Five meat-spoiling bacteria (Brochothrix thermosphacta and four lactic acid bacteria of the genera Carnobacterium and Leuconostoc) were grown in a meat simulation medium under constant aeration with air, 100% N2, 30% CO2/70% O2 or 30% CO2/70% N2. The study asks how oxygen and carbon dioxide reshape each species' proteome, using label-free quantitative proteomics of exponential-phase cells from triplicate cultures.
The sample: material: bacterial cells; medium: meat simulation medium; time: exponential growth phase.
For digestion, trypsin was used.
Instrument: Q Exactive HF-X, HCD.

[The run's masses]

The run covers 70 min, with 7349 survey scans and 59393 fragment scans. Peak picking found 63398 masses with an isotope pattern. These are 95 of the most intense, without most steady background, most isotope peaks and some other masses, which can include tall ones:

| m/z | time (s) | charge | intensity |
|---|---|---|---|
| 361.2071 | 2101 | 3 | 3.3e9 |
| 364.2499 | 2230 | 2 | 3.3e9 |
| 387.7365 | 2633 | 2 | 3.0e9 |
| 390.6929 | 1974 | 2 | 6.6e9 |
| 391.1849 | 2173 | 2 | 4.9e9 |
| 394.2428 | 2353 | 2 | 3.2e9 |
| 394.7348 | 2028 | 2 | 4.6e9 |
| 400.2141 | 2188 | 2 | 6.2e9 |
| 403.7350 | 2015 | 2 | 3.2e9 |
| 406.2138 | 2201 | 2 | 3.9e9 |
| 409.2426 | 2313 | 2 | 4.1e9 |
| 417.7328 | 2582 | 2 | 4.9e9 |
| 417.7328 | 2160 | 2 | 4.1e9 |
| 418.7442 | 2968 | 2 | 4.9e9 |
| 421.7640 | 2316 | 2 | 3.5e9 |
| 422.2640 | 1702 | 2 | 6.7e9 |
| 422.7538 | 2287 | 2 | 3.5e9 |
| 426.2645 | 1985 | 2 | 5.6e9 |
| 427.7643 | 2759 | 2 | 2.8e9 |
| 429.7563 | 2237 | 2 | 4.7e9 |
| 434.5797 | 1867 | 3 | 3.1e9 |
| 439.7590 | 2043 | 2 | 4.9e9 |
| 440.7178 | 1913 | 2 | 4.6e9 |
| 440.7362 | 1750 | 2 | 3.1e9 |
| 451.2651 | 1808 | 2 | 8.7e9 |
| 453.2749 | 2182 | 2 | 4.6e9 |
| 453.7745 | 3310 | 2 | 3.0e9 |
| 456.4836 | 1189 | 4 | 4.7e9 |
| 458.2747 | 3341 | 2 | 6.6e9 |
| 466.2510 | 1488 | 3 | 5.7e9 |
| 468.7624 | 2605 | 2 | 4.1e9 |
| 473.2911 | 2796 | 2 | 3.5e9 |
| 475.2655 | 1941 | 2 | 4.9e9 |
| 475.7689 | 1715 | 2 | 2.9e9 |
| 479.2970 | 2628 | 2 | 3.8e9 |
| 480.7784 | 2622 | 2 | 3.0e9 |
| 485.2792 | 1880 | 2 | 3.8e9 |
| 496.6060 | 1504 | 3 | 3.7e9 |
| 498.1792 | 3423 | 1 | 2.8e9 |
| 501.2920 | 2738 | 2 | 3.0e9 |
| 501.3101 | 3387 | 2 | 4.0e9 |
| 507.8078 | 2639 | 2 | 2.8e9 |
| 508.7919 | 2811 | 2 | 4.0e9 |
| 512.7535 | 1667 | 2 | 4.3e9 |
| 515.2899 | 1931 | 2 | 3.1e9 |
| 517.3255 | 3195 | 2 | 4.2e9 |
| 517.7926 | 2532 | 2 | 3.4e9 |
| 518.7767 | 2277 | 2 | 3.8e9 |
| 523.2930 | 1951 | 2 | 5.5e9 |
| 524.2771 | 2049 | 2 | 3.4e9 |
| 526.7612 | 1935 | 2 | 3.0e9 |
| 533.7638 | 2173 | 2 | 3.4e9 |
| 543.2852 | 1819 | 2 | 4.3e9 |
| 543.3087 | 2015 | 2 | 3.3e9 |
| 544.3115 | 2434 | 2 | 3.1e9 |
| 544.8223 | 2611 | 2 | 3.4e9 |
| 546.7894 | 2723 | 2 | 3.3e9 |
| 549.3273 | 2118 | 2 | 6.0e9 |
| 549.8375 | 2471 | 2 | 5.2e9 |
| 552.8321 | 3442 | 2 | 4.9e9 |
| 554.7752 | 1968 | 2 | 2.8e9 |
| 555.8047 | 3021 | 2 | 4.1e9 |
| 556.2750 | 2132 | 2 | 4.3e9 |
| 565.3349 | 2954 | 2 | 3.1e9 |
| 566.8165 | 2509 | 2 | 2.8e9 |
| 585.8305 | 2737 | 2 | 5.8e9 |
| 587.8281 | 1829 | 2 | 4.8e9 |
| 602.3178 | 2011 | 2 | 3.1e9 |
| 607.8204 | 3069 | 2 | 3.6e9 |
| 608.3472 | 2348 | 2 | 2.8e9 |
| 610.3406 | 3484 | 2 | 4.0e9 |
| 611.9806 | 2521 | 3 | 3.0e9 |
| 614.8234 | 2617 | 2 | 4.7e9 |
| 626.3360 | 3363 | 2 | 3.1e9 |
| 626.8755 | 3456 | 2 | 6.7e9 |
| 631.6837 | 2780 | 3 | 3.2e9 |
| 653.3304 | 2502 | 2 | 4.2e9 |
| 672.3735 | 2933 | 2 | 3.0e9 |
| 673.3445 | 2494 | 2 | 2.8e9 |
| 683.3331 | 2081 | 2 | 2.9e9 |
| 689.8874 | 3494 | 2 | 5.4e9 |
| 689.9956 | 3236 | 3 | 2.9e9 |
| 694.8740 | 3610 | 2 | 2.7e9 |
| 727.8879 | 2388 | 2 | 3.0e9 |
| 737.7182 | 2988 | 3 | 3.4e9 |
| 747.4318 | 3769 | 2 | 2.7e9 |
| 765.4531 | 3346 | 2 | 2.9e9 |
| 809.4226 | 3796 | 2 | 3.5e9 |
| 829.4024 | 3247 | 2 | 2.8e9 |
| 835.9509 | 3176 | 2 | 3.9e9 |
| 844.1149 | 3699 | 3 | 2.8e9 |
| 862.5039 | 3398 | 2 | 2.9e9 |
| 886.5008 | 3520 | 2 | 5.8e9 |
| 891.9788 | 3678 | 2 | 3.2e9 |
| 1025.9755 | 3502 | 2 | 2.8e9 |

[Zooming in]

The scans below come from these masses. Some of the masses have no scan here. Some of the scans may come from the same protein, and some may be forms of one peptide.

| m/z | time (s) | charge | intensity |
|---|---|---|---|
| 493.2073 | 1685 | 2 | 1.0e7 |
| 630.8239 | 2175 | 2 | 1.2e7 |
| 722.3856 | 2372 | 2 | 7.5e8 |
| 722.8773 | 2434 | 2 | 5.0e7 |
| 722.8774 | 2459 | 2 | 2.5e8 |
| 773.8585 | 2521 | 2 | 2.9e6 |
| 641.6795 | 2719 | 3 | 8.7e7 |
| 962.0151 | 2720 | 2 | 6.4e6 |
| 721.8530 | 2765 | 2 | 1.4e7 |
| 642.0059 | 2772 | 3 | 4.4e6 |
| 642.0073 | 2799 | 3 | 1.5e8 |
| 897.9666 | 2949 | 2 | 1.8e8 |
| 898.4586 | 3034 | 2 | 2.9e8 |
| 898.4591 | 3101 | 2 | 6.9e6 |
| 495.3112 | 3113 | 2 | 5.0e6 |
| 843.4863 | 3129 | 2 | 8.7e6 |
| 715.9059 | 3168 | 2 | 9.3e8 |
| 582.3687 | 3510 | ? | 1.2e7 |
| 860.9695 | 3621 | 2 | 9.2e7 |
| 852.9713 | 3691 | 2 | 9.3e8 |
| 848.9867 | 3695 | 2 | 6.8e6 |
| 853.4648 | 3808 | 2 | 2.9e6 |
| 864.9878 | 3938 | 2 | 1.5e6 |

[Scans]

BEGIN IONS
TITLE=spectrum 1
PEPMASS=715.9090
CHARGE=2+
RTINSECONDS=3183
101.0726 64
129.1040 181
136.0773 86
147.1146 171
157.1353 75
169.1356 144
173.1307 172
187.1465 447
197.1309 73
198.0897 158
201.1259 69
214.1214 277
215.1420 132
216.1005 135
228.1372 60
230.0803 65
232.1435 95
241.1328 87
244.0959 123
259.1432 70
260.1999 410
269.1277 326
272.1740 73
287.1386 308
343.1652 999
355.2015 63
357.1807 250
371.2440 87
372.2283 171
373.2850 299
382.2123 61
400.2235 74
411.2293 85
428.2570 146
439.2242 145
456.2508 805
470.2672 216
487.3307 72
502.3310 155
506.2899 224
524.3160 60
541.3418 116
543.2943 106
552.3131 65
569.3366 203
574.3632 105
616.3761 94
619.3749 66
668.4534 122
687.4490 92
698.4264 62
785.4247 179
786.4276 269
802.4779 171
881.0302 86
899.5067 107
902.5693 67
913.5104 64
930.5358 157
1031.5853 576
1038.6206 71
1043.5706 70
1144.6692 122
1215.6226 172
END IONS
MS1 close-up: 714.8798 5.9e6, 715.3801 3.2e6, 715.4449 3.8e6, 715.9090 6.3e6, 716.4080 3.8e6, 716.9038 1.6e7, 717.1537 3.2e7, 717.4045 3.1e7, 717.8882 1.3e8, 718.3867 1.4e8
Ions assigned: y1 +K (147.1146), y2 +L (260.1999), y3 +L (373.2850), y5 +GG (487.3307), y6 +S (574.3632), y7 +L (687.4490), y8 +D (802.4779), y9 +Q (930.5358), y10 +T (1031.5853), y11 +I (1144.6692), b3 +AGS (216.1005), b4 +A (287.1386), b5 +I (400.2235), y1-H2O (129.1040), y9-NH3 (913.5104), b3-H2O (198.0897), b4-H2O (269.1277), b5-H2O (382.2123), a2 (101.0726), a4 (259.1432), a5 (372.2283), int GGL (228.1372), int QDL (357.1807)
Assignment: AGSAITQDLSGGLLK [0.99]
Protein: PTS system, mannose-specific IID component (C122C_1461, A0ABP2B9M2)

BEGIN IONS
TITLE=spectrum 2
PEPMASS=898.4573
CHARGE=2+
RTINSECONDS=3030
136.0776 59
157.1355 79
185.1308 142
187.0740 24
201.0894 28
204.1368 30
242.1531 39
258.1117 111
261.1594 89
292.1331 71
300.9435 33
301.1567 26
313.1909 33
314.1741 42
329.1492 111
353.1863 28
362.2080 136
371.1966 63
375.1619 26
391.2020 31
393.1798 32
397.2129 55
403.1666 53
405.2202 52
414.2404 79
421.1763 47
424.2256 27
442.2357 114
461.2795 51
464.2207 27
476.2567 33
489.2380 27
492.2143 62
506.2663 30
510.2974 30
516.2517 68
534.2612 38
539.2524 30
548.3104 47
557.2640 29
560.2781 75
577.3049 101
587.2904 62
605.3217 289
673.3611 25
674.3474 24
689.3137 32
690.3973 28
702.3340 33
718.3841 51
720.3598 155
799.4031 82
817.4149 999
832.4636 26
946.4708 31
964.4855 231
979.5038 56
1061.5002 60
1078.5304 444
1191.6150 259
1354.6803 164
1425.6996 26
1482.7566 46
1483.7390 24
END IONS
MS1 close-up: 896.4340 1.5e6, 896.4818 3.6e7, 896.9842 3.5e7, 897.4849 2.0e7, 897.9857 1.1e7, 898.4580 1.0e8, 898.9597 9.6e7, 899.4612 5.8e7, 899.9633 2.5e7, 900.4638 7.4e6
Ions assigned: y2 +GK (204.1368), y3 +G (261.1594), y4 +T (362.2080), y5 +V (461.2795), y6 +S (548.3104), y8 +N(deam)G (720.3598), y9 +P (817.4149), y10 +F (964.4855), y11 +N (1078.5304), y12 +I (1191.6150), y13 +Y (1354.6803), b2 +LA (185.1308), b3 +E (314.1741), b4 +G (371.1966), b5 +A (442.2357), b7 +YI (718.3841), b9 +NF (979.5038), y9-H2O (799.4031), y10-H2O (946.4708), y11-NH3 (1061.5002), b4-H2O (353.1863), b5-H2O (424.2256), b6-H2O (587.2904), a2 (157.1355), a5 (414.2404), int EG (187.0740), int AE (201.0894), int AEG (258.1117), int GAY (292.1331), int AEGA (329.1492), int YIN (391.2020), int GAYI (405.2202), int EGAY (421.1763), int PN(deam)GSVT (557.2640), Imm-Y (136.0776)
Assignment: LAEGAYINFPN(deam)GSVTGGK [0.99]
Protein: PTS system, mannose-specific IID component (C122C_1461, A0ABP2B9M2)

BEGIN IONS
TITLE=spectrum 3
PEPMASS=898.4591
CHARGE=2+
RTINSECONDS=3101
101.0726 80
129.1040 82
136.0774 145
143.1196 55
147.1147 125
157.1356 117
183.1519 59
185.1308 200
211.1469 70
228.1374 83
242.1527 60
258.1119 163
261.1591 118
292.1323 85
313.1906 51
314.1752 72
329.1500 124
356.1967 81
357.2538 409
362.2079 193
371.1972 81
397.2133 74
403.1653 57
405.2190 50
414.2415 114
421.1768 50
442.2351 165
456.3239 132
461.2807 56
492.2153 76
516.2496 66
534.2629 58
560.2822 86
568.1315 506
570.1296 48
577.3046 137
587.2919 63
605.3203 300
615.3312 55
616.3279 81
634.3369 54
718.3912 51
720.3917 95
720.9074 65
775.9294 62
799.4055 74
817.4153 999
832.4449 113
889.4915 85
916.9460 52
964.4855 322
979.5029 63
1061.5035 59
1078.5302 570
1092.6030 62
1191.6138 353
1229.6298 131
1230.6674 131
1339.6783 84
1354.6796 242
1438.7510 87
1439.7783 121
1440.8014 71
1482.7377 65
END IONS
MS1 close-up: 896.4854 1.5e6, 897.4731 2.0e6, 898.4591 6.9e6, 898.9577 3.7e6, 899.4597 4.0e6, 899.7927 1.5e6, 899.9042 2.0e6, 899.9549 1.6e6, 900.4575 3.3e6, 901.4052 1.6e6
Ions assigned: y1 +K (147.1147), y3 +GG (261.1591), y4 +T (362.2079), y5 +V (461.2807), y9 (817.4153), y10 +F (964.4855), y11 +N (1078.5302), y12 +I (1191.6138), y13 +Y (1354.6796), y15 +GA (1482.7377), b2 +LA (185.1308), b3 +E (314.1752), b4 +G (371.1972), b5 +A (442.2351), b7 +YI (718.3912), b9 +NF (979.5029), y1-H2O (129.1040), y9-H2O (799.4055), y11-NH3 (1061.5035), b6-H2O (587.2919), a2 (157.1356), a5 (414.2415), int IN (228.1374), int AEG (258.1119), int GAY (292.1323), int AEGA (329.1500), int GAYI (405.2190), int EGAY (421.1768), Imm-Y (136.0774)
Assignment: LAEGAYINFPS(fo)GSVTGGK [0.45] or LAEGAYINFPSGS(fo)VTGGK [0.45]
Protein: a variant or close relative of PTS system, mannose-specific IID component (C122C_1461, A0ABP2B9M2)

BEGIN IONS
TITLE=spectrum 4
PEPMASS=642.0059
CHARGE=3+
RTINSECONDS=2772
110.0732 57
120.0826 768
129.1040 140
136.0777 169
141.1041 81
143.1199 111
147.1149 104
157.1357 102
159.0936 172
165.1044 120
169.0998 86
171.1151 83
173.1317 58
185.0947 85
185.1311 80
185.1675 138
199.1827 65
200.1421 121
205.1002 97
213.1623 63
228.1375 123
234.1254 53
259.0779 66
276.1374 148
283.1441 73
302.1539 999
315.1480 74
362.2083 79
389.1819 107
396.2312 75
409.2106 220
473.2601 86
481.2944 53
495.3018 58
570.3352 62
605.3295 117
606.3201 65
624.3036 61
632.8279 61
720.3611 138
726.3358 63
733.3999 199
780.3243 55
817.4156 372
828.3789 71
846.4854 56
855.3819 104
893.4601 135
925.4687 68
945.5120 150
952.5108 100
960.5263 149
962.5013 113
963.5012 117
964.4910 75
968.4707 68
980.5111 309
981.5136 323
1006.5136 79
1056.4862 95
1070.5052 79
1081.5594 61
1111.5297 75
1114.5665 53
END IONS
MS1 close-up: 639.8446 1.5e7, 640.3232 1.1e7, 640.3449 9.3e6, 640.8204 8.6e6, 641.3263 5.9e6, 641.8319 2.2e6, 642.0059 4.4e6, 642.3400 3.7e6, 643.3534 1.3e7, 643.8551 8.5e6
Compared with scan 2, this peptide measures about 128.10 Da heavier. Recurring here: scan 2's y4, y8, y9 and y10. Shifted by that mass: scan 2's b5 to 570.3352 (b6 here), b7 to 846.4854 (b8 here).
Ions assigned: y1 +K (147.1149), y4 +TGG (362.2083), y7 +GSV (605.3295), y8 +N(deam) (720.3611), y9 +P (817.4156), y9 2+ (409.2106), y10 +F (964.4910), b6 (570.3352), b7 +Y (733.3999), b8 +I (846.4854), b9 +N (960.5263), y1-H2O (129.1040), parent 2+ (962.5013), Imm-F (120.0826), Imm-Y (136.0777)
Assignment: KLAEGAYINFPN(deam)GSVTGGK [0.95]
Protein: PTS system, mannose-specific IID component (C122C_1461, A0ABP2B9M2)

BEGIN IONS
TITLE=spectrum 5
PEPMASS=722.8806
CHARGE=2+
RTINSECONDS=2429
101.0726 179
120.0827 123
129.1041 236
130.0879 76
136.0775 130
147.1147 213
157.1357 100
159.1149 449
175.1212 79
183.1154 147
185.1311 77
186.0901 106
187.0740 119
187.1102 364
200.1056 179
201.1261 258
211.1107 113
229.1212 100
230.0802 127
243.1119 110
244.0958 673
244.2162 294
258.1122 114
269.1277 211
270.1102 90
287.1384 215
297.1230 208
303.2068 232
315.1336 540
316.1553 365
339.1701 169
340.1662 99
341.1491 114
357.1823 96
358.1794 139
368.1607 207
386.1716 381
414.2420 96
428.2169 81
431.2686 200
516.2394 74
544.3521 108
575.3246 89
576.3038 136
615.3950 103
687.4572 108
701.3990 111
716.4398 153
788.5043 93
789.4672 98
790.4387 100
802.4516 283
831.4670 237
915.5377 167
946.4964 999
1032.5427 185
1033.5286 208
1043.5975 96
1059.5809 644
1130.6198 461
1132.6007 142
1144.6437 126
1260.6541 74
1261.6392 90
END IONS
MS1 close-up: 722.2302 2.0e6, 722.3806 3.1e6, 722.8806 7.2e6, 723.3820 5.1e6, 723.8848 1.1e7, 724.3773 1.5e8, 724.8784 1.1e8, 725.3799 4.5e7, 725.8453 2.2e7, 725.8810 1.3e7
Ions assigned: y1 +K (147.1147), y3 +GV (303.2068), y4 +Q (431.2686), y5 +I (544.3521), y6 +A (615.3950), y7 +T (716.4398), y8 +D (831.4670), y9 +D (946.4964), y10 +I (1059.5809), y11 +A (1130.6198), b2 +AN(deam) (187.0740), b3 +G (244.0958), b4 +A (315.1336), b5 +A (386.1716), y1-H2O (129.1041), y1-NH3 (130.0879), y4-NH3 (414.2420), b4-H2O (297.1230), b5-H2O (368.1607), a4 (287.1384), a5 (358.1794), int AI-CO (157.1357), int AI (185.1311), int QG (186.0901), int GAA (200.1056), int ID-CO (201.1261), int ID (229.1212), Imm-Q (101.0726)
Assignment: AN(deam)GAAIDDTAIQGVK [0.98]
Protein: PTS system, mannose-specific IID component (C122C_1461, A0ABP2B9M2)

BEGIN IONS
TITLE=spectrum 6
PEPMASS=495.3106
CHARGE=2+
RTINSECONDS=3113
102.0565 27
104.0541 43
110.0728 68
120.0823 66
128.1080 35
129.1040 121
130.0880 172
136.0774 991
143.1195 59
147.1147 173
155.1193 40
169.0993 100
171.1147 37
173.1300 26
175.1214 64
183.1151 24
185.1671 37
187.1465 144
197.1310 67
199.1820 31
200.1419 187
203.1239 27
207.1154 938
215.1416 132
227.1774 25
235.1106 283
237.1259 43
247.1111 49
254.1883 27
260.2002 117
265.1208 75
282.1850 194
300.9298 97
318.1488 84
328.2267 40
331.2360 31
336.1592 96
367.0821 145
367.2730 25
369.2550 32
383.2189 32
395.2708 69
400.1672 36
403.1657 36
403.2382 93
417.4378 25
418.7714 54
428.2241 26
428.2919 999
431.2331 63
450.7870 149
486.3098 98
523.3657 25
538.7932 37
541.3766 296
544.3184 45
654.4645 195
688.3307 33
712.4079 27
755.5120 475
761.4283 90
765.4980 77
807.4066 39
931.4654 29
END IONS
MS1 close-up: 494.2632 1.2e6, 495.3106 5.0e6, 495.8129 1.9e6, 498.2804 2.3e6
Ions assigned: y1 +K (147.1147), y2 +I (260.2002), y3 +A (331.2360), y4 +P (428.2919), y5 +I (541.3766), y6 +L (654.4645), y7 +T (755.5120), b2 +AY (235.1106), b3 +T (336.1592), y1-H2O (129.1040), y1-NH3 (130.0880), y7-H2O 2+ (369.2550), y8-H2O 2+ (450.7870), b3-H2O (318.1488), b4-H2O (431.2331), b5-H2O (544.3184), b7-H2O (712.4079), a2 (207.1154), parent-H2O 2+ (486.3098), int PA (169.0993), int TL-CO (187.1465), int TL-H2O (197.1310), int LI-CO (199.1820), int TL (215.1416), int LI (227.1774), int YT-CO (237.1259), int YT-H2O (247.1111), int YT (265.1208), int IPA (282.1850), int TLI (328.2267), int LIPA (395.2708), Imm-Y (136.0774)
Assignment: AYTLIPAIK [0.99]
Protein: PTS system, mannose-specific IID component (C122C_1461, A0ABP2B9M2)

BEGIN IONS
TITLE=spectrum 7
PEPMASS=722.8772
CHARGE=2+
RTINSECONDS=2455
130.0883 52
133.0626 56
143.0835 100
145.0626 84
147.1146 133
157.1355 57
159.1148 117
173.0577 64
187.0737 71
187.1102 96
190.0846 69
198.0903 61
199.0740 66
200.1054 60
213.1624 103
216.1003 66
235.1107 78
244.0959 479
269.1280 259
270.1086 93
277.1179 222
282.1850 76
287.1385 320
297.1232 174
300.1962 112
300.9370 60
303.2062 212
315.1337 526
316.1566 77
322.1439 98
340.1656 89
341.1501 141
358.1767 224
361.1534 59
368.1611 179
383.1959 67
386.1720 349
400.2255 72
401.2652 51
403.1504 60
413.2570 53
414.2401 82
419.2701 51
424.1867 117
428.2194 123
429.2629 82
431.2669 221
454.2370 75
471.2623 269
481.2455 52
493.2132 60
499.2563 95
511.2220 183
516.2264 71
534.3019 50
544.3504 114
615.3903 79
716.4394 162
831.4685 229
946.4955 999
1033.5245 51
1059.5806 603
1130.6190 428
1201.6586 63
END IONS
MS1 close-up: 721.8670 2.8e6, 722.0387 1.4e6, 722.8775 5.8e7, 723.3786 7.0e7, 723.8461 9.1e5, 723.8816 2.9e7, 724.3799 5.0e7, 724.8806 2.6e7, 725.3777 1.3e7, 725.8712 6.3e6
The same precursor as scan 5 and at about the same time. Recurring here: scan 5's y4, y5, y6, y7, y8, y9, y10 and y11.
Ions assigned: y1 +K (147.1146), y3 +GV (303.2062), y4 +Q (431.2669), y5 +I (544.3504), y6 +A (615.3903), y7 +T (716.4394), y8 +D (831.4685), y9 +D (946.4955), y10 +I (1059.5806), y11 +A (1130.6190), y12 +A (1201.6586), b2 +AN(deam) (187.0737), b3 +G (244.0959), b4 +A (315.1337), b5 +A (386.1720), b6 +I (499.2563), y1-NH3 (130.0883), y4-H2O (413.2570), y4-NH3 (414.2401), b4-H2O (297.1232), b5-H2O (368.1611), b6-H2O (481.2455), a3 (216.1003), a4 (287.1385), a5 (358.1767), a6 (471.2623), int AA (143.0835), int N(deam)G-CO (145.0626), int N(deam)G (173.0577), int GAA (200.1054), int DDTA (403.1504)
Assignment: AN(deam)GAAIDDTAIQGVK [0.98]
Protein: PTS system, mannose-specific IID component (C122C_1461, A0ABP2B9M2)

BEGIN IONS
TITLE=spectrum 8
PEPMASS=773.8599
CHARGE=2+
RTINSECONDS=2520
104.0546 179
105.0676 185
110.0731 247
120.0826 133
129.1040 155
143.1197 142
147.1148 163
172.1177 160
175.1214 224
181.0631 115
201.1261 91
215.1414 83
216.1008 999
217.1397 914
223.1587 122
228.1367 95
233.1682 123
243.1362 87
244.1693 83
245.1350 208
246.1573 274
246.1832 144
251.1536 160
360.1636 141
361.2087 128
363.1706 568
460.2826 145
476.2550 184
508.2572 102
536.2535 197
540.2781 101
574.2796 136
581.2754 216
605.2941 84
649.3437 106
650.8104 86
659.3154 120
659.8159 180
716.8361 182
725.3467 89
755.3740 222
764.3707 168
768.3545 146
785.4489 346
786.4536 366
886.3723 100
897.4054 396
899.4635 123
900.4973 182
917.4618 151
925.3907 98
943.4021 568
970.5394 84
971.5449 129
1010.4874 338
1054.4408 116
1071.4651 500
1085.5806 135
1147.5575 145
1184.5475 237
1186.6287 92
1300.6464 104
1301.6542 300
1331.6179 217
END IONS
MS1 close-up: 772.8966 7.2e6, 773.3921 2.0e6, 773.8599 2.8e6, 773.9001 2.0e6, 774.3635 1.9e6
Ions assigned: y1 +R (175.1214), y4 +NYE (581.2754), y6 +SW(diox) (886.3723), y7 +G (943.4021), y8 +Q (1071.4651), y9 +L (1184.5475), y10 +F (1331.6179), b2 +SQ (216.1008), b3 +F (363.1706), b4 +L (476.2550), y7-H2O (925.3907), y8-NH3 (1054.4408), Imm-F (120.0826)
Assignment: SQFLQGSW(diox)NYER [0.85] or something else [0.15]
Protein: PTS system, mannose-specific IID component (C122C_1461, A0ABP2B9M2)

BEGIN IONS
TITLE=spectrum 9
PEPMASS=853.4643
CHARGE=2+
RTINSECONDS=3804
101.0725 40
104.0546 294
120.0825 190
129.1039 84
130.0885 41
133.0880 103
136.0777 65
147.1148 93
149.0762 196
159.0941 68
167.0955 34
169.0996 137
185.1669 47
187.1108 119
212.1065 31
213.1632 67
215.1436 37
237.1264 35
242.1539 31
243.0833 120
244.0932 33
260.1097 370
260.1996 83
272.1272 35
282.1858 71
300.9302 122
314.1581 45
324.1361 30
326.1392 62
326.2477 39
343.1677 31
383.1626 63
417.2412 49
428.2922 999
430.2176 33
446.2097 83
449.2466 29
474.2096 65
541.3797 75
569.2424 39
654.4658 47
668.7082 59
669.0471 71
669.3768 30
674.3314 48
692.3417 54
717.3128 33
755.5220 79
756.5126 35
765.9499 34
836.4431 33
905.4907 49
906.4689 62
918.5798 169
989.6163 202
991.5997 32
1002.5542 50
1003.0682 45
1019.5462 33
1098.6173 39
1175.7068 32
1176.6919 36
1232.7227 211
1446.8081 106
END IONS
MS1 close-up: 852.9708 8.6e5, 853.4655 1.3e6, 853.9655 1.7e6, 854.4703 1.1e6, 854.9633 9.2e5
Against scan 6, this peptide measures about 716.31 Da heavier. Shared peaks include scan 6's y1, y2, y4, y5 and y6.
Ions assigned: y1 +K (147.1148), y2 +I (260.1996), y4 +PA (428.2922), y5 +I (541.3797), y6 +L (654.4658), y8 +YT (918.5798), y9 +A (989.6163), y10 +W (1175.7068), y11 +G (1232.7227), y13 +N(deam)V (1446.8081), b2 +MQ (260.1097), b4 +N(deam)V (474.2096), b6 +GW (717.3128), y1-H2O (129.1039), y1-NH3 (130.0885), b2-NH3 (243.0833), a4 (446.2097), int PA (169.0996), int TL (215.1436), int N(deam)VG (272.1272), int IPA (282.1858), int QN(deam)V (343.1677), int AYTL (449.2466), Imm-Q (101.0725), Imm-M (104.0546), Imm-Y (136.0777), Imm-W (159.0941)
Assignment: MQN(deam)VGWAYTLIPAIK [0.98]
Protein: PTS system, mannose-specific IID component (C122C_1461, A0ABP2B9M2)

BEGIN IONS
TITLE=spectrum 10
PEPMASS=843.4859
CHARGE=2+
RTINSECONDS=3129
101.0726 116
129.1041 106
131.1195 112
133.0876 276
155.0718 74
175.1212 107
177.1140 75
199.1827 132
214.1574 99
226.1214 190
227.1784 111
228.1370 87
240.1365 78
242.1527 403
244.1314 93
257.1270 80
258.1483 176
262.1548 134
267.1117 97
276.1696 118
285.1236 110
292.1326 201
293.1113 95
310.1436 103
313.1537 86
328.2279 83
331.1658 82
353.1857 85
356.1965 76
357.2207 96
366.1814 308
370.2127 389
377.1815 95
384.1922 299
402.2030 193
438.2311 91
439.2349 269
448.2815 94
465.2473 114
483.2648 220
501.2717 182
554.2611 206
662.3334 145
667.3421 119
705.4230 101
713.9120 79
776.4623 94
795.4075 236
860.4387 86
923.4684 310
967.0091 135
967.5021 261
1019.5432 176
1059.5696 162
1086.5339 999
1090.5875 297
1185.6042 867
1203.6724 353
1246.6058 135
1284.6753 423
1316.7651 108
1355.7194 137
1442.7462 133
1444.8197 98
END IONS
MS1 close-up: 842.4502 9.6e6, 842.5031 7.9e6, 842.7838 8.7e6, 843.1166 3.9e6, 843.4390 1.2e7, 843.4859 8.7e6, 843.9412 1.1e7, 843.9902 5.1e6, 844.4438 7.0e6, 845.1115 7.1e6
Ions assigned: y4 (448.2815), y7 +SGL (705.4230), y8 +A (776.4623), y10 +DQ (1019.5432), y11 +A (1090.5875), y12 +L (1203.6724), y13 +I (1316.7651), y14 +Q (1444.8197), b2 +LQ (242.1527), b3 +Q (370.2127), y1-H2O (129.1041), y10-H2O 2+ (501.2717), y14-H2O 2+ (713.9120), b3-NH3 (353.1857), a2 (214.1574), int SGL-H2O (240.1365), int SGL (258.1483), Imm-Q (101.0726)
Assignment: LQQILADQASGLSLTK [0.99]
Protein: PTS system, mannose-specific IID component (C122C_1461, A0ABP2B9M2)
Probably mixed in: GSVSAVVYQQLDYTR, charge 2, m/z 843.44; its peaks: y1 (175.1212), b3 (244.1314), y2 (276.1696), b4 (331.1658), b5 (402.2030), y3 (439.2349), y4 (554.2611), y6 (795.4075), y7 (923.4684), y8 (1086.5339), y9 (1185.6042), y10 (1284.6753), y11 (1355.7194), y12 (1442.7462)

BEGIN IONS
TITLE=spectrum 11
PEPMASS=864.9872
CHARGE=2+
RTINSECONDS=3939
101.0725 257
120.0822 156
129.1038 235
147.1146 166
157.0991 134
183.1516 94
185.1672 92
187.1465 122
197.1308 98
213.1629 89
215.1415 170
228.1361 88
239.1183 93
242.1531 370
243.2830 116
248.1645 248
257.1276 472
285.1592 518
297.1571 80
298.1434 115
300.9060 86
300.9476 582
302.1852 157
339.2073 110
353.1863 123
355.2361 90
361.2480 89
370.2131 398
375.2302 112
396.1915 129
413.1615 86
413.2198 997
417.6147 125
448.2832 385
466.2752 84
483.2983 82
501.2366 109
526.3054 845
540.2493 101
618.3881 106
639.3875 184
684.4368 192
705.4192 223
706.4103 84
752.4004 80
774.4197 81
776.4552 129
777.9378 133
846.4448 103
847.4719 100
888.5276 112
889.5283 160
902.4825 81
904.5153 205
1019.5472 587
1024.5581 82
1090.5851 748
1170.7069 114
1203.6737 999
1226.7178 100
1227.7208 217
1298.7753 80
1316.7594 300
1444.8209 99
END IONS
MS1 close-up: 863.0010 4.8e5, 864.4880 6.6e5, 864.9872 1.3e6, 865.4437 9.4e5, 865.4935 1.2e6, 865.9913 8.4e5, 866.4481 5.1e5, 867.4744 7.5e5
Against scan 10, the neutral mass is about 43.00 Da heavier. The peaks in common include scan 10's y4, y7, y8, y10, y11, y12, y13 and y14. Moved by the same mass: that scan's b2 to 285.1592, b3 to 413.2198.
Ions assigned: y1 +K (147.1146), y2 +T (248.1645), y3 +L (361.2480), y4 +S (448.2832), y6 +GL (618.3881), y7 +S (705.4192), y8 +A (776.4552), y9 +Q (904.5153), y10 +D (1019.5472), y11 +A (1090.5851), y12 +L (1203.6737), y13 +I (1316.7594), y14 +Q (1444.8209), b1 +(carb)-L (157.0991), b2 +Q (285.1592), b3 +Q (413.2198), b4 +I (526.3054), b5 +L (639.3875), b9 (1024.5581), y15-H2O 2+ (777.9378), b3-NH3 (396.1915), a1 (129.1038), int LT-CO (187.1465), int LT-H2O (197.1308), int LT (215.1415), int QI (242.1531), int QQ (257.1276), int QIL (355.2361), int QQI (370.2131), int QQIL (483.2983), Imm-Q (101.0725)
Assignment: (carb)-LQQILADQASGLSLTK [0.90]
Protein: PTS system, mannose-specific IID component (C122C_1461, A0ABP2B9M2)

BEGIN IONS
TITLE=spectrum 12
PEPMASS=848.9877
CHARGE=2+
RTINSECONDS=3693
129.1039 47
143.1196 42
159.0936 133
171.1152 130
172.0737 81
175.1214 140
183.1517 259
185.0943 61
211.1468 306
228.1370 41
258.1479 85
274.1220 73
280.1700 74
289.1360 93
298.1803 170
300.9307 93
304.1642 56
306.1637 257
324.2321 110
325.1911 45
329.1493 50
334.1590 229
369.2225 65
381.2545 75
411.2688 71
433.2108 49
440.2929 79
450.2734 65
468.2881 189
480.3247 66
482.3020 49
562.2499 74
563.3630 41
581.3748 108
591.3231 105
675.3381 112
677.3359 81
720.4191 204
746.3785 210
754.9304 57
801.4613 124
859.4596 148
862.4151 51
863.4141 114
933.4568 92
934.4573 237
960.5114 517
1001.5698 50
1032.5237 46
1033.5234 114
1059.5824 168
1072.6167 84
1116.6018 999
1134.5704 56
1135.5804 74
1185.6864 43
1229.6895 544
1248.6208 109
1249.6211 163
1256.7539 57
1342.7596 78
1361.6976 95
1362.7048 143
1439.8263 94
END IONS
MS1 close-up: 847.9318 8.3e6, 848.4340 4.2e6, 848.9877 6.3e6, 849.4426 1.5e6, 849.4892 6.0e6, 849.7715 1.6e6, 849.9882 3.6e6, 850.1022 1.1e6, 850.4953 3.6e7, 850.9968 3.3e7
Ions assigned: y1 +R (175.1214), y2 +E (304.1642), y3 +E (433.2108), y4 +E (562.2499), y5 +L (675.3381), y6 +A (746.3785), y7 +L (859.4596), y8 +T (960.5114), y9 +V (1059.5824), y10 +G (1116.6018), y11 +I (1229.6895), y13 +PI (1439.8263), y13 2+ (720.4191), b2 +VA (171.1152), b3 +S (258.1479), b5 +PI (468.2881), b6 +I (581.3748), y14-H2O 2+ (754.9304), b5-H2O (450.2734), b6-H2O (563.3630), a2 (143.1196), a5 (440.2929), int PI-CO (183.1517), int SP (185.0943), int PI (211.1468), int SPI-H2O (280.1700), int SPI (298.1803), int PII (324.2321), int PIIG (381.2545), int SPII (411.2688), int PIIGV (480.3247)
Assignment: VASPIIGVTLALEEER [0.99]
Protein: PTS system, mannose-specific IID component (C122C_1461, A0ABP2B9M2)

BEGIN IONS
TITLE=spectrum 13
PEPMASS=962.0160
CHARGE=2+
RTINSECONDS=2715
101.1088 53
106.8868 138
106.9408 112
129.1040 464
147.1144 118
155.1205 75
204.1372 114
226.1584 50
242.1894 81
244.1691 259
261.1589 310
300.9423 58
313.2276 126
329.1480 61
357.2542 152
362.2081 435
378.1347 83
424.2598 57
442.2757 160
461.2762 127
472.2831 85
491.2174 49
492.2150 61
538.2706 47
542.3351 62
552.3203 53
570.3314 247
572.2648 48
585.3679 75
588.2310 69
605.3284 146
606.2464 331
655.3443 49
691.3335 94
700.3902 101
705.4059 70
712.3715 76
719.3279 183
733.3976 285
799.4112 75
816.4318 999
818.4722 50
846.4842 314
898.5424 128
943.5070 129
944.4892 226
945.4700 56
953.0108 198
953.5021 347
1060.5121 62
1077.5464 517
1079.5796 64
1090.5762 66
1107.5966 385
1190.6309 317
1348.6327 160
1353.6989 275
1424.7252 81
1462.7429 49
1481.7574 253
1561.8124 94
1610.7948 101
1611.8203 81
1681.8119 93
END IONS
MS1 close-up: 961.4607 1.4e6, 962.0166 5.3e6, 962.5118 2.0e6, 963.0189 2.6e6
Against scan 4, this peptide measures about 0.98 Da lighter. The peaks in common include that scan's b6, b7, b8, y1, y4 and y7. Shifted by that mass: that scan's y9 to 816.4318.
Ions assigned: y1 +K (147.1144), y2 +G (204.1372), y3 +G (261.1589), y4 +T (362.2081), y5 +V (461.2762), y7 +GS (605.3284), y9 +PN (816.4318), y11 +NF (1077.5464), y12 +I (1190.6309), y13 +Y (1353.6989), y14 +A (1424.7252), y15 +G (1481.7574), y16 +E (1610.7948), b2 +KL (242.1894), b3 +A (313.2276), b4 +E (442.2757), b6 +GA (570.3314), b7 +Y (733.3976), b8 +I (846.4842), b10 +NF (1107.5966), b14 (1462.7429), b15 +V (1561.8124), y1-H2O (129.1040), y9-NH3 (799.4112), y11-NH3 (1060.5121), b4-H2O (424.2598), b6-H2O (552.3203), b9-NH3 (943.5070), b10-NH3 (1090.5762), a1 (101.1088), a6 (542.3351), a7 (705.4059), parent-H2O 2+ (953.0108), parent-NH3 2+ (953.5021), int AEGA (329.1480), int YINF (538.2706)
Assignment: KLAEGAYINFPNGSVTGGK [0.99]
Protein: PTS system, mannose-specific IID component (C122C_1461, A0ABP2B9M2)

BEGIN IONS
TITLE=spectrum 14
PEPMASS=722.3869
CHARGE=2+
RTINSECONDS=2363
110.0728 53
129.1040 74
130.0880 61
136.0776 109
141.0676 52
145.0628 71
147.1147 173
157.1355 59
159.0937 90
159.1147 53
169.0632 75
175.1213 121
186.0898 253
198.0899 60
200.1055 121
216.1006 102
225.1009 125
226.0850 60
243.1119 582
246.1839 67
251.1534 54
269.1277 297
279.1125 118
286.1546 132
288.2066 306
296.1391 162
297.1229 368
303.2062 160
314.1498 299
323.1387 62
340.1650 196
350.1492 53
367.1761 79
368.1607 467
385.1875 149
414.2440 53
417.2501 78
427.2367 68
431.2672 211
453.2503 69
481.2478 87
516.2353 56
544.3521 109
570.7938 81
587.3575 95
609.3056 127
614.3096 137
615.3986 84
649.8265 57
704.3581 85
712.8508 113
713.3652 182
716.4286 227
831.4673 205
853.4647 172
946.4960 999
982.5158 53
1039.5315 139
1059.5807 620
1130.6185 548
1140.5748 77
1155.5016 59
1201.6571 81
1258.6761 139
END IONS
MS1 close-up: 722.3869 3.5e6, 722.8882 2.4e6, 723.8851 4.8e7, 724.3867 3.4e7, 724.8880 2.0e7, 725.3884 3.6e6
Compared with scan 7, the neutral mass is about 0.98 Da lighter. The peaks in common include that scan's y3, y4, y5, y8, y9, y10, y11 and y12. Shifted by that mass: that scan's b2 to 186.0898, b3 to 243.1119, b4 to 314.1498, b5 to 385.1875.
Ions assigned: y1 +K (147.1147), y2 +V (246.1839), y3 +G (303.2062), y4 +Q (431.2672), y5 +I (544.3521), y8 +DTA (831.4673), y9 +D (946.4960), y10 +I (1059.5807), y11 +A (1130.6185), y12 +A (1201.6571), y13 +G (1258.6761), b2 +AN (186.0898), b3 +G (243.1119), b4 +A (314.1498), b5 +A (385.1875), y1-H2O (129.1040), y1-NH3 (130.0880), y4-NH3 (414.2440), b2-NH3 (169.0632), b3-H2O (225.1009), b3-NH3 (226.0850), b4-H2O (296.1391), b4-NH3 (297.1229), b5-H2O (367.1761), b5-NH3 (368.1607), b6-NH3 (481.2478), a4 (286.1546), int GAA (200.1055)
Assignment: ANGAAIDDTAIQGVK [0.95]
Protein: PTS system, mannose-specific IID component (C122C_1461, A0ABP2B9M2)

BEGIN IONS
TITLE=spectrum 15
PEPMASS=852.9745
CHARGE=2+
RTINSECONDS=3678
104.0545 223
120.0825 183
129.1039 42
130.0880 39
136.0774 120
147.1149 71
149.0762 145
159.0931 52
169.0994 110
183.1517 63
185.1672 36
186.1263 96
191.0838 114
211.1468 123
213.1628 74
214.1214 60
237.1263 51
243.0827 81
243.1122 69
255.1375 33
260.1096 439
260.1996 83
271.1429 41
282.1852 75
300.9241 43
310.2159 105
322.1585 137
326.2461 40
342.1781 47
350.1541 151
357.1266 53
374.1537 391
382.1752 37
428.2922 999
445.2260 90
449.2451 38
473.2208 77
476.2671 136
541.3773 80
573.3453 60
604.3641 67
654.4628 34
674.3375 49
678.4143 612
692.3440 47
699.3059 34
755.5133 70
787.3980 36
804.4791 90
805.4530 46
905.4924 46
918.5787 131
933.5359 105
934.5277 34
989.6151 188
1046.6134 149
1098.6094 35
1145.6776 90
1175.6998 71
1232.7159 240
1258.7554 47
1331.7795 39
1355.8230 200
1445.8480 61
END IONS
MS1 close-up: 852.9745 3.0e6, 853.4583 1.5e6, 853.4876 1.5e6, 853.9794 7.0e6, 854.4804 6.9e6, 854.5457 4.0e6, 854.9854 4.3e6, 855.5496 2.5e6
Against scan 9, this peptide measures about 0.98 Da lighter. Shared peaks include that scan's y2, y4, y5, y6, y8, y9, y10 and y11. Moved by the same mass: that scan's b4 to 473.2208, y13 to 1445.8480.
Ions assigned: y1 +K (147.1149), y2 +I (260.1996), y4 +PA (428.2922), y5 +I (541.3773), y6 +L (654.4628), y7 +T (755.5133), y8 +Y (918.5787), y9 +A (989.6151), y10 +W (1175.6998), y11 +G (1232.7159), y12 +V (1331.7795), y13 +N (1445.8480), b2 +MQ (260.1096), b3 +N (374.1537), b4 +V (473.2208), y1-H2O (129.1039), y1-NH3 (130.0880), b2-NH3 (243.0827), b3-NH3 (357.1266), b6-NH3 (699.3059), a4 (445.2260), int PA (169.0994), int IP-CO (183.1517), int NV-CO (186.1263), int IP (211.1468), int NV (214.1214), int QN (243.1122), int NVG (271.1429), int IPA (282.1852), int AYTL (449.2451), Imm-M (104.0545), Imm-Y (136.0774), Imm-W (159.0931)
Assignment: MQNVGWAYTLIPAIK [0.99]
Protein: PTS system, mannose-specific IID component (C122C_1461, A0ABP2B9M2)

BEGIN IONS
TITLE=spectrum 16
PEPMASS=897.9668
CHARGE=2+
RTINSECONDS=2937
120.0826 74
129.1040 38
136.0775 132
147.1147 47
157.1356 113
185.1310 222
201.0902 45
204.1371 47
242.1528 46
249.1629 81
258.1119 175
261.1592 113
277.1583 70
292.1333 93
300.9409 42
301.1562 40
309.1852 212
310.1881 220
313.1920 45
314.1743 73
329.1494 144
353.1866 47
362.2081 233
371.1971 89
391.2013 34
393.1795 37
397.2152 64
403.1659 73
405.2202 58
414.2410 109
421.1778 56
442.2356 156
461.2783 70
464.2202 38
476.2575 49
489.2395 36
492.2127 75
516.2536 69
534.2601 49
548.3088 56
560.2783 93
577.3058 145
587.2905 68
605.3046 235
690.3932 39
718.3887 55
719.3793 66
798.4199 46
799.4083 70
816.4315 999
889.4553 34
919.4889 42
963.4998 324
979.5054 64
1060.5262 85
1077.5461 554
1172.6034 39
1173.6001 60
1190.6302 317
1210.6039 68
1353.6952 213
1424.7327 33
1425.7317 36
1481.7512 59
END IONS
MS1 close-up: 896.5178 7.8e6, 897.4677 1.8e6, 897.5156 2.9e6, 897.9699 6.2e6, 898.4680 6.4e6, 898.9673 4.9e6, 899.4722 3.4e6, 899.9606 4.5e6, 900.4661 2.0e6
Against scan 2, this peptide measures about 0.98 Da lighter. Shared peaks include scan 2's b5, b7, b9, y2, y3, y4, y5 and y6. Shifted by that mass: that scan's y8 to 719.3793, y9 to 816.4315, y10 to 963.4998, y11 to 1077.5461, y12 to 1190.6302.
Ions assigned: y1 +K (147.1147), y2 +G (204.1371), y3 +G (261.1592), y4 +T (362.2081), y5 +V (461.2783), y6 +S (548.3088), y8 +NG (719.3793), y9 +P (816.4315), y10 +F (963.4998), y11 +N (1077.5461), y12 +I (1190.6302), y13 +Y (1353.6952), y14 +A (1424.7327), y15 +G (1481.7512), b2 +LA (185.1310), b3 +E (314.1743), b4 +G (371.1971), b5 +A (442.2356), b6 +Y (605.3046), b7 +I (718.3887), b9 +NF (979.5054), y1-H2O (129.1040), y9-H2O (798.4199), y9-NH3 (799.4083), y11-NH3 (1060.5262), y12-NH3 (1173.6001), b4-H2O (353.1866), b6-H2O (587.2905), a2 (157.1356), a5 (414.2410), a6 (577.3058), a7 (690.3932), parent-NH3 2+ (889.4553), int AE (201.0902), int YI-CO (249.1629), int AEG (258.1119), int YI (277.1583), int GAY (292.1333), int AEGA (329.1494), int YIN (391.2013), int GAYI (405.2202), int EGAY (421.1778), Imm-F (120.0826), Imm-Y (136.0775), y14 isotope (1425.7317)
Assignment: LAEGAYINFPNGSVTGGK [0.99]
Protein: PTS system, mannose-specific IID component (C122C_1461, A0ABP2B9M2)

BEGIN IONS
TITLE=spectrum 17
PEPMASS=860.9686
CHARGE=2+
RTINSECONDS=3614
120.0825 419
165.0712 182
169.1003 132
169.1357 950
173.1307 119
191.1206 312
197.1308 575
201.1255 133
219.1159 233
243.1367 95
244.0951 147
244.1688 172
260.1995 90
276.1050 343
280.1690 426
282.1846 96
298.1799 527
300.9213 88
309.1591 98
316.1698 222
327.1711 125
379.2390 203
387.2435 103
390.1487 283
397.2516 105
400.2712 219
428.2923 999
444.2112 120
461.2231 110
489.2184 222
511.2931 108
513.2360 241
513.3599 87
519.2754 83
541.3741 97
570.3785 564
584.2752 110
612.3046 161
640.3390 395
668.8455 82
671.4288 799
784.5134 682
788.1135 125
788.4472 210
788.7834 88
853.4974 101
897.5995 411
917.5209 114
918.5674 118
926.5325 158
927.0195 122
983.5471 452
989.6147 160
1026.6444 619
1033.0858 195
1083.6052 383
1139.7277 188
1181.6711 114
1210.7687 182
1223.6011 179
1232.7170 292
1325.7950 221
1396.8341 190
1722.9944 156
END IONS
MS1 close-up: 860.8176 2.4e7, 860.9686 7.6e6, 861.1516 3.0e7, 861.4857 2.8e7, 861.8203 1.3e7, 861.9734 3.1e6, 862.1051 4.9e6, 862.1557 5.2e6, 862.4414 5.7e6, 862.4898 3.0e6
Relative to scan 15, this peptide measures about 15.99 Da heavier. Recurring here: scan 15's y2, y4, y5, y8, y9 and y11. Moved by the same mass: that scan's b2 to 276.1050, b3 to 390.1487, b4 to 489.2184.
Ions assigned: y2 +IK (260.1995), y4 +PA (428.2923), y5 +I (541.3741), y8 +YTL (918.5674), y9 +A (989.6147), y11 +GW (1232.7170), b2 +M(ox)Q (276.1050), b3 +N (390.1487), b4 +V (489.2184), a4 (461.2231)
Assignment: M(ox)QNVGWAYTLIPAIK [0.99]
Protein: PTS system, mannose-specific IID component (C122C_1461, A0ABP2B9M2)

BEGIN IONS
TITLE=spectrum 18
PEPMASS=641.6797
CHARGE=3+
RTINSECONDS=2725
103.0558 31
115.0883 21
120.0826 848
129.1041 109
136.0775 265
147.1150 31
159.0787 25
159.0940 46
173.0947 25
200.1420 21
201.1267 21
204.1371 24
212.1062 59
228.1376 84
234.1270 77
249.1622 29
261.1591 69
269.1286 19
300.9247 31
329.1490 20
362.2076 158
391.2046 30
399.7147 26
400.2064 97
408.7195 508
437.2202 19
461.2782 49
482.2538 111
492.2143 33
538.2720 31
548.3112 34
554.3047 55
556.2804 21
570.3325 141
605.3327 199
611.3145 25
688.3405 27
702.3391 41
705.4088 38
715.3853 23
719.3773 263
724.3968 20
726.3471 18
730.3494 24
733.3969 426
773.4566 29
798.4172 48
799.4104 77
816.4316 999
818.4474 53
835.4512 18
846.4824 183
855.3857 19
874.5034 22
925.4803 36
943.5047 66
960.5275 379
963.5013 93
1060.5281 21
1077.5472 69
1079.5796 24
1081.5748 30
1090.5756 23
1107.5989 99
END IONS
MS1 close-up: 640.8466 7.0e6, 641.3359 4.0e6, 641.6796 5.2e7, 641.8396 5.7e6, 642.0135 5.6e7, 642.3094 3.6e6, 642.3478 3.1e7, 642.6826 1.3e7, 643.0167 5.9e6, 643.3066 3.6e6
The same neutral mass as scan 13, at another charge and at about the same time. Recurring here: scan 13's y1, y2, y3, y4, y5, y7, y9 and y11.
Ions assigned: y1 +K (147.1150), y2 +G (204.1371), y3 +G (261.1591), y4 +T (362.2076), y5 +V (461.2782), y6 +S (548.3112), y7 +G (605.3327), y8 +N (719.3773), y9 +P (816.4316), y9 2+ (408.7195), y10 +F (963.5013), y10 2+ (482.2538), y11 +N (1077.5472), b6 (570.3325), b7 +Y (733.3969), b8 +I (846.4824), b9 +N (960.5275), b10 +F (1107.5989), b10 2+ (554.3047), y1-H2O (129.1041), y4-NH3 2+ (173.0947), y9-H2O (798.4172), y9-NH3 (799.4104), y9-H2O 2+ (399.7147), y9-NH3 2+ (400.2064), y11-NH3 (1060.5281), b7-H2O (715.3853), b9-NH3 (943.5047), b10-NH3 (1090.5756), int TG (159.0787), int IN-CO (200.1420), int VT (201.1267), int PN (212.1062), int IN (228.1376), int PNG (269.1286), int AEGA (329.1490), int YIN (391.2046), int YINF (538.2720), int PNGSVT (556.2804), Imm-F (120.0826), Imm-Y (136.0775)
Assignment: KLAEGAYINFPNGSVTGGK [0.99]
Protein: PTS system, mannose-specific IID component (C122C_1461, A0ABP2B9M2)

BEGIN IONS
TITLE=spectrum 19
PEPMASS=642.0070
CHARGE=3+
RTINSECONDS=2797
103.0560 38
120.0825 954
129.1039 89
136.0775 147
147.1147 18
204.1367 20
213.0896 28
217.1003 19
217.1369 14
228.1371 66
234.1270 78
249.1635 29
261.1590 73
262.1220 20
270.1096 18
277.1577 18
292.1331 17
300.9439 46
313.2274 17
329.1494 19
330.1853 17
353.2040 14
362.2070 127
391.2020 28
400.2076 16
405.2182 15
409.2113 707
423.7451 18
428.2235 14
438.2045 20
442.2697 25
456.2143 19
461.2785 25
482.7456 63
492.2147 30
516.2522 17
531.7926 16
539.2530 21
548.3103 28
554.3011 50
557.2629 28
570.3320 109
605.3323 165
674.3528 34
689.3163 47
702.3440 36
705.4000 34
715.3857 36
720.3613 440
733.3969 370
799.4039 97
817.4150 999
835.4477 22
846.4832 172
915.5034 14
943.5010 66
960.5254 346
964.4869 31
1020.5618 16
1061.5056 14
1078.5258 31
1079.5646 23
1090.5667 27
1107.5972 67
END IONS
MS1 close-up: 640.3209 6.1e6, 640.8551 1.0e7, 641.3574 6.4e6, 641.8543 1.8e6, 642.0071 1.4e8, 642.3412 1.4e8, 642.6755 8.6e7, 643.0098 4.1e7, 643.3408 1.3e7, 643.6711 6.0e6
Same precursor as scan 4 and at about the same time. Shared peaks include that scan's b9, y1, y4, y7, y8, y9, y9 2+ and y10.
Ions assigned: y1 +K (147.1147), y2 +G (204.1367), y3 +G (261.1590), y4 +T (362.2070), y5 +V (461.2785), y6 +S (548.3103), y7 +G (605.3323), y8 +N(deam) (720.3613), y9 +P (817.4150), y9 2+ (409.2113), y10 +F (964.4869), y10 2+ (482.7456), y11 +N (1078.5258), b3 +KLA (313.2274), b4 +E (442.2697), b6 +GA (570.3320), b7 +Y (733.3969), b8 +I (846.4832), b8 2+ (423.7451), b9 +N (960.5254), b10 +F (1107.5972), b10 2+ (554.3011), y1-H2O (129.1039), y8-H2O (702.3440), y9-H2O (799.4039), y9-H2O 2+ (400.2076), y11-NH3 (1061.5056), b6-NH3 2+ (277.1577), b7-H2O (715.3857), b9-NH3 (943.5010), b10-NH3 (1090.5667), a7 (705.4000), int PN(deam) (213.0896), int IN (228.1371), int NF-CO (234.1270), int NF (262.1220), int PN(deam)G (270.1096), int GAY (292.1331), int AEGA (329.1494), int YIN (391.2020), int GAYI (405.2182), int PN(deam)GSV (456.2143), int PN(deam)GSVT (557.2629), Imm-F (120.0825), Imm-Y (136.0775)
Assignment: KLAEGAYINFPN(deam)GSVTGGK [0.99]
Protein: PTS system, mannose-specific IID component (C122C_1461, A0ABP2B9M2)

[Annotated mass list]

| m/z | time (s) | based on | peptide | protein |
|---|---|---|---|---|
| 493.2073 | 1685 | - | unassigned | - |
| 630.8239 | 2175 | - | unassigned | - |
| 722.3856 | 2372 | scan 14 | ANGAAIDDTAIQGVK | PTS system, mannose-specific IID component (A0ABP2B9M2) |
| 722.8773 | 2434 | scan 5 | AN(deam)GAAIDDTAIQGVK | PTS system, mannose-specific IID component (A0ABP2B9M2) |
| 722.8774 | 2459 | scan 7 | AN(deam)GAAIDDTAIQGVK | PTS system, mannose-specific IID component (A0ABP2B9M2) |
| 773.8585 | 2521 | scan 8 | SQFLQGSW(diox)NYER | PTS system, mannose-specific IID component (A0ABP2B9M2) |
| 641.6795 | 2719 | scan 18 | KLAEGAYINFPNGSVTGGK | PTS system, mannose-specific IID component (A0ABP2B9M2) |
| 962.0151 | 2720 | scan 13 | KLAEGAYINFPNGSVTGGK | PTS system, mannose-specific IID component (A0ABP2B9M2) |
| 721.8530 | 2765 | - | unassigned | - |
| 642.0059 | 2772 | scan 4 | KLAEGAYINFPN(deam)GSVTGGK | PTS system, mannose-specific IID component (A0ABP2B9M2) |
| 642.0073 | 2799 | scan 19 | KLAEGAYINFPN(deam)GSVTGGK | PTS system, mannose-specific IID component (A0ABP2B9M2) |
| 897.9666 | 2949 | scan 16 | LAEGAYINFPNGSVTGGK | PTS system, mannose-specific IID component (A0ABP2B9M2) |
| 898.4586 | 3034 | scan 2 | LAEGAYINFPN(deam)GSVTGGK | PTS system, mannose-specific IID component (A0ABP2B9M2) |
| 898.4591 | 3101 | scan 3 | LAEGAYINFPS(fo)GSVTGGK (site uncertain) | a variant or close relative of PTS system, mannose-specific IID component (A0ABP2B9M2) |
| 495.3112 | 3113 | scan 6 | AYTLIPAIK | PTS system, mannose-specific IID component (A0ABP2B9M2) |
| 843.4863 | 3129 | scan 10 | LQQILADQASGLSLTK | PTS system, mannose-specific IID component (A0ABP2B9M2) |
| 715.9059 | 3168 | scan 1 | AGSAITQDLSGGLLK | PTS system, mannose-specific IID component (A0ABP2B9M2) |
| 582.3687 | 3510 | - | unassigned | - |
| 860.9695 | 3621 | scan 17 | M(ox)QNVGWAYTLIPAIK | PTS system, mannose-specific IID component (A0ABP2B9M2) |
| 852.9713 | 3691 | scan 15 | MQNVGWAYTLIPAIK | PTS system, mannose-specific IID component (A0ABP2B9M2) |
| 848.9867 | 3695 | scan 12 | VASPIIGVTLALEEER | PTS system, mannose-specific IID component (A0ABP2B9M2) |
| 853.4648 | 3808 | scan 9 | MQN(deam)VGWAYTLIPAIK | PTS system, mannose-specific IID component (A0ABP2B9M2) |
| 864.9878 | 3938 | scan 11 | (carb)-LQQILADQASGLSLTK | PTS system, mannose-specific IID component (A0ABP2B9M2) |

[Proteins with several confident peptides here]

- Scans 1, 2, 3, 4, 5, 6, 7, 8, 9, 10, 11, 12, 13, 14, 15, 16, 17, 18 and 19: 10 peptides of PTS system, mannose-specific IID component (C122C_1461, A0ABP2B9M2) or of its close relatives.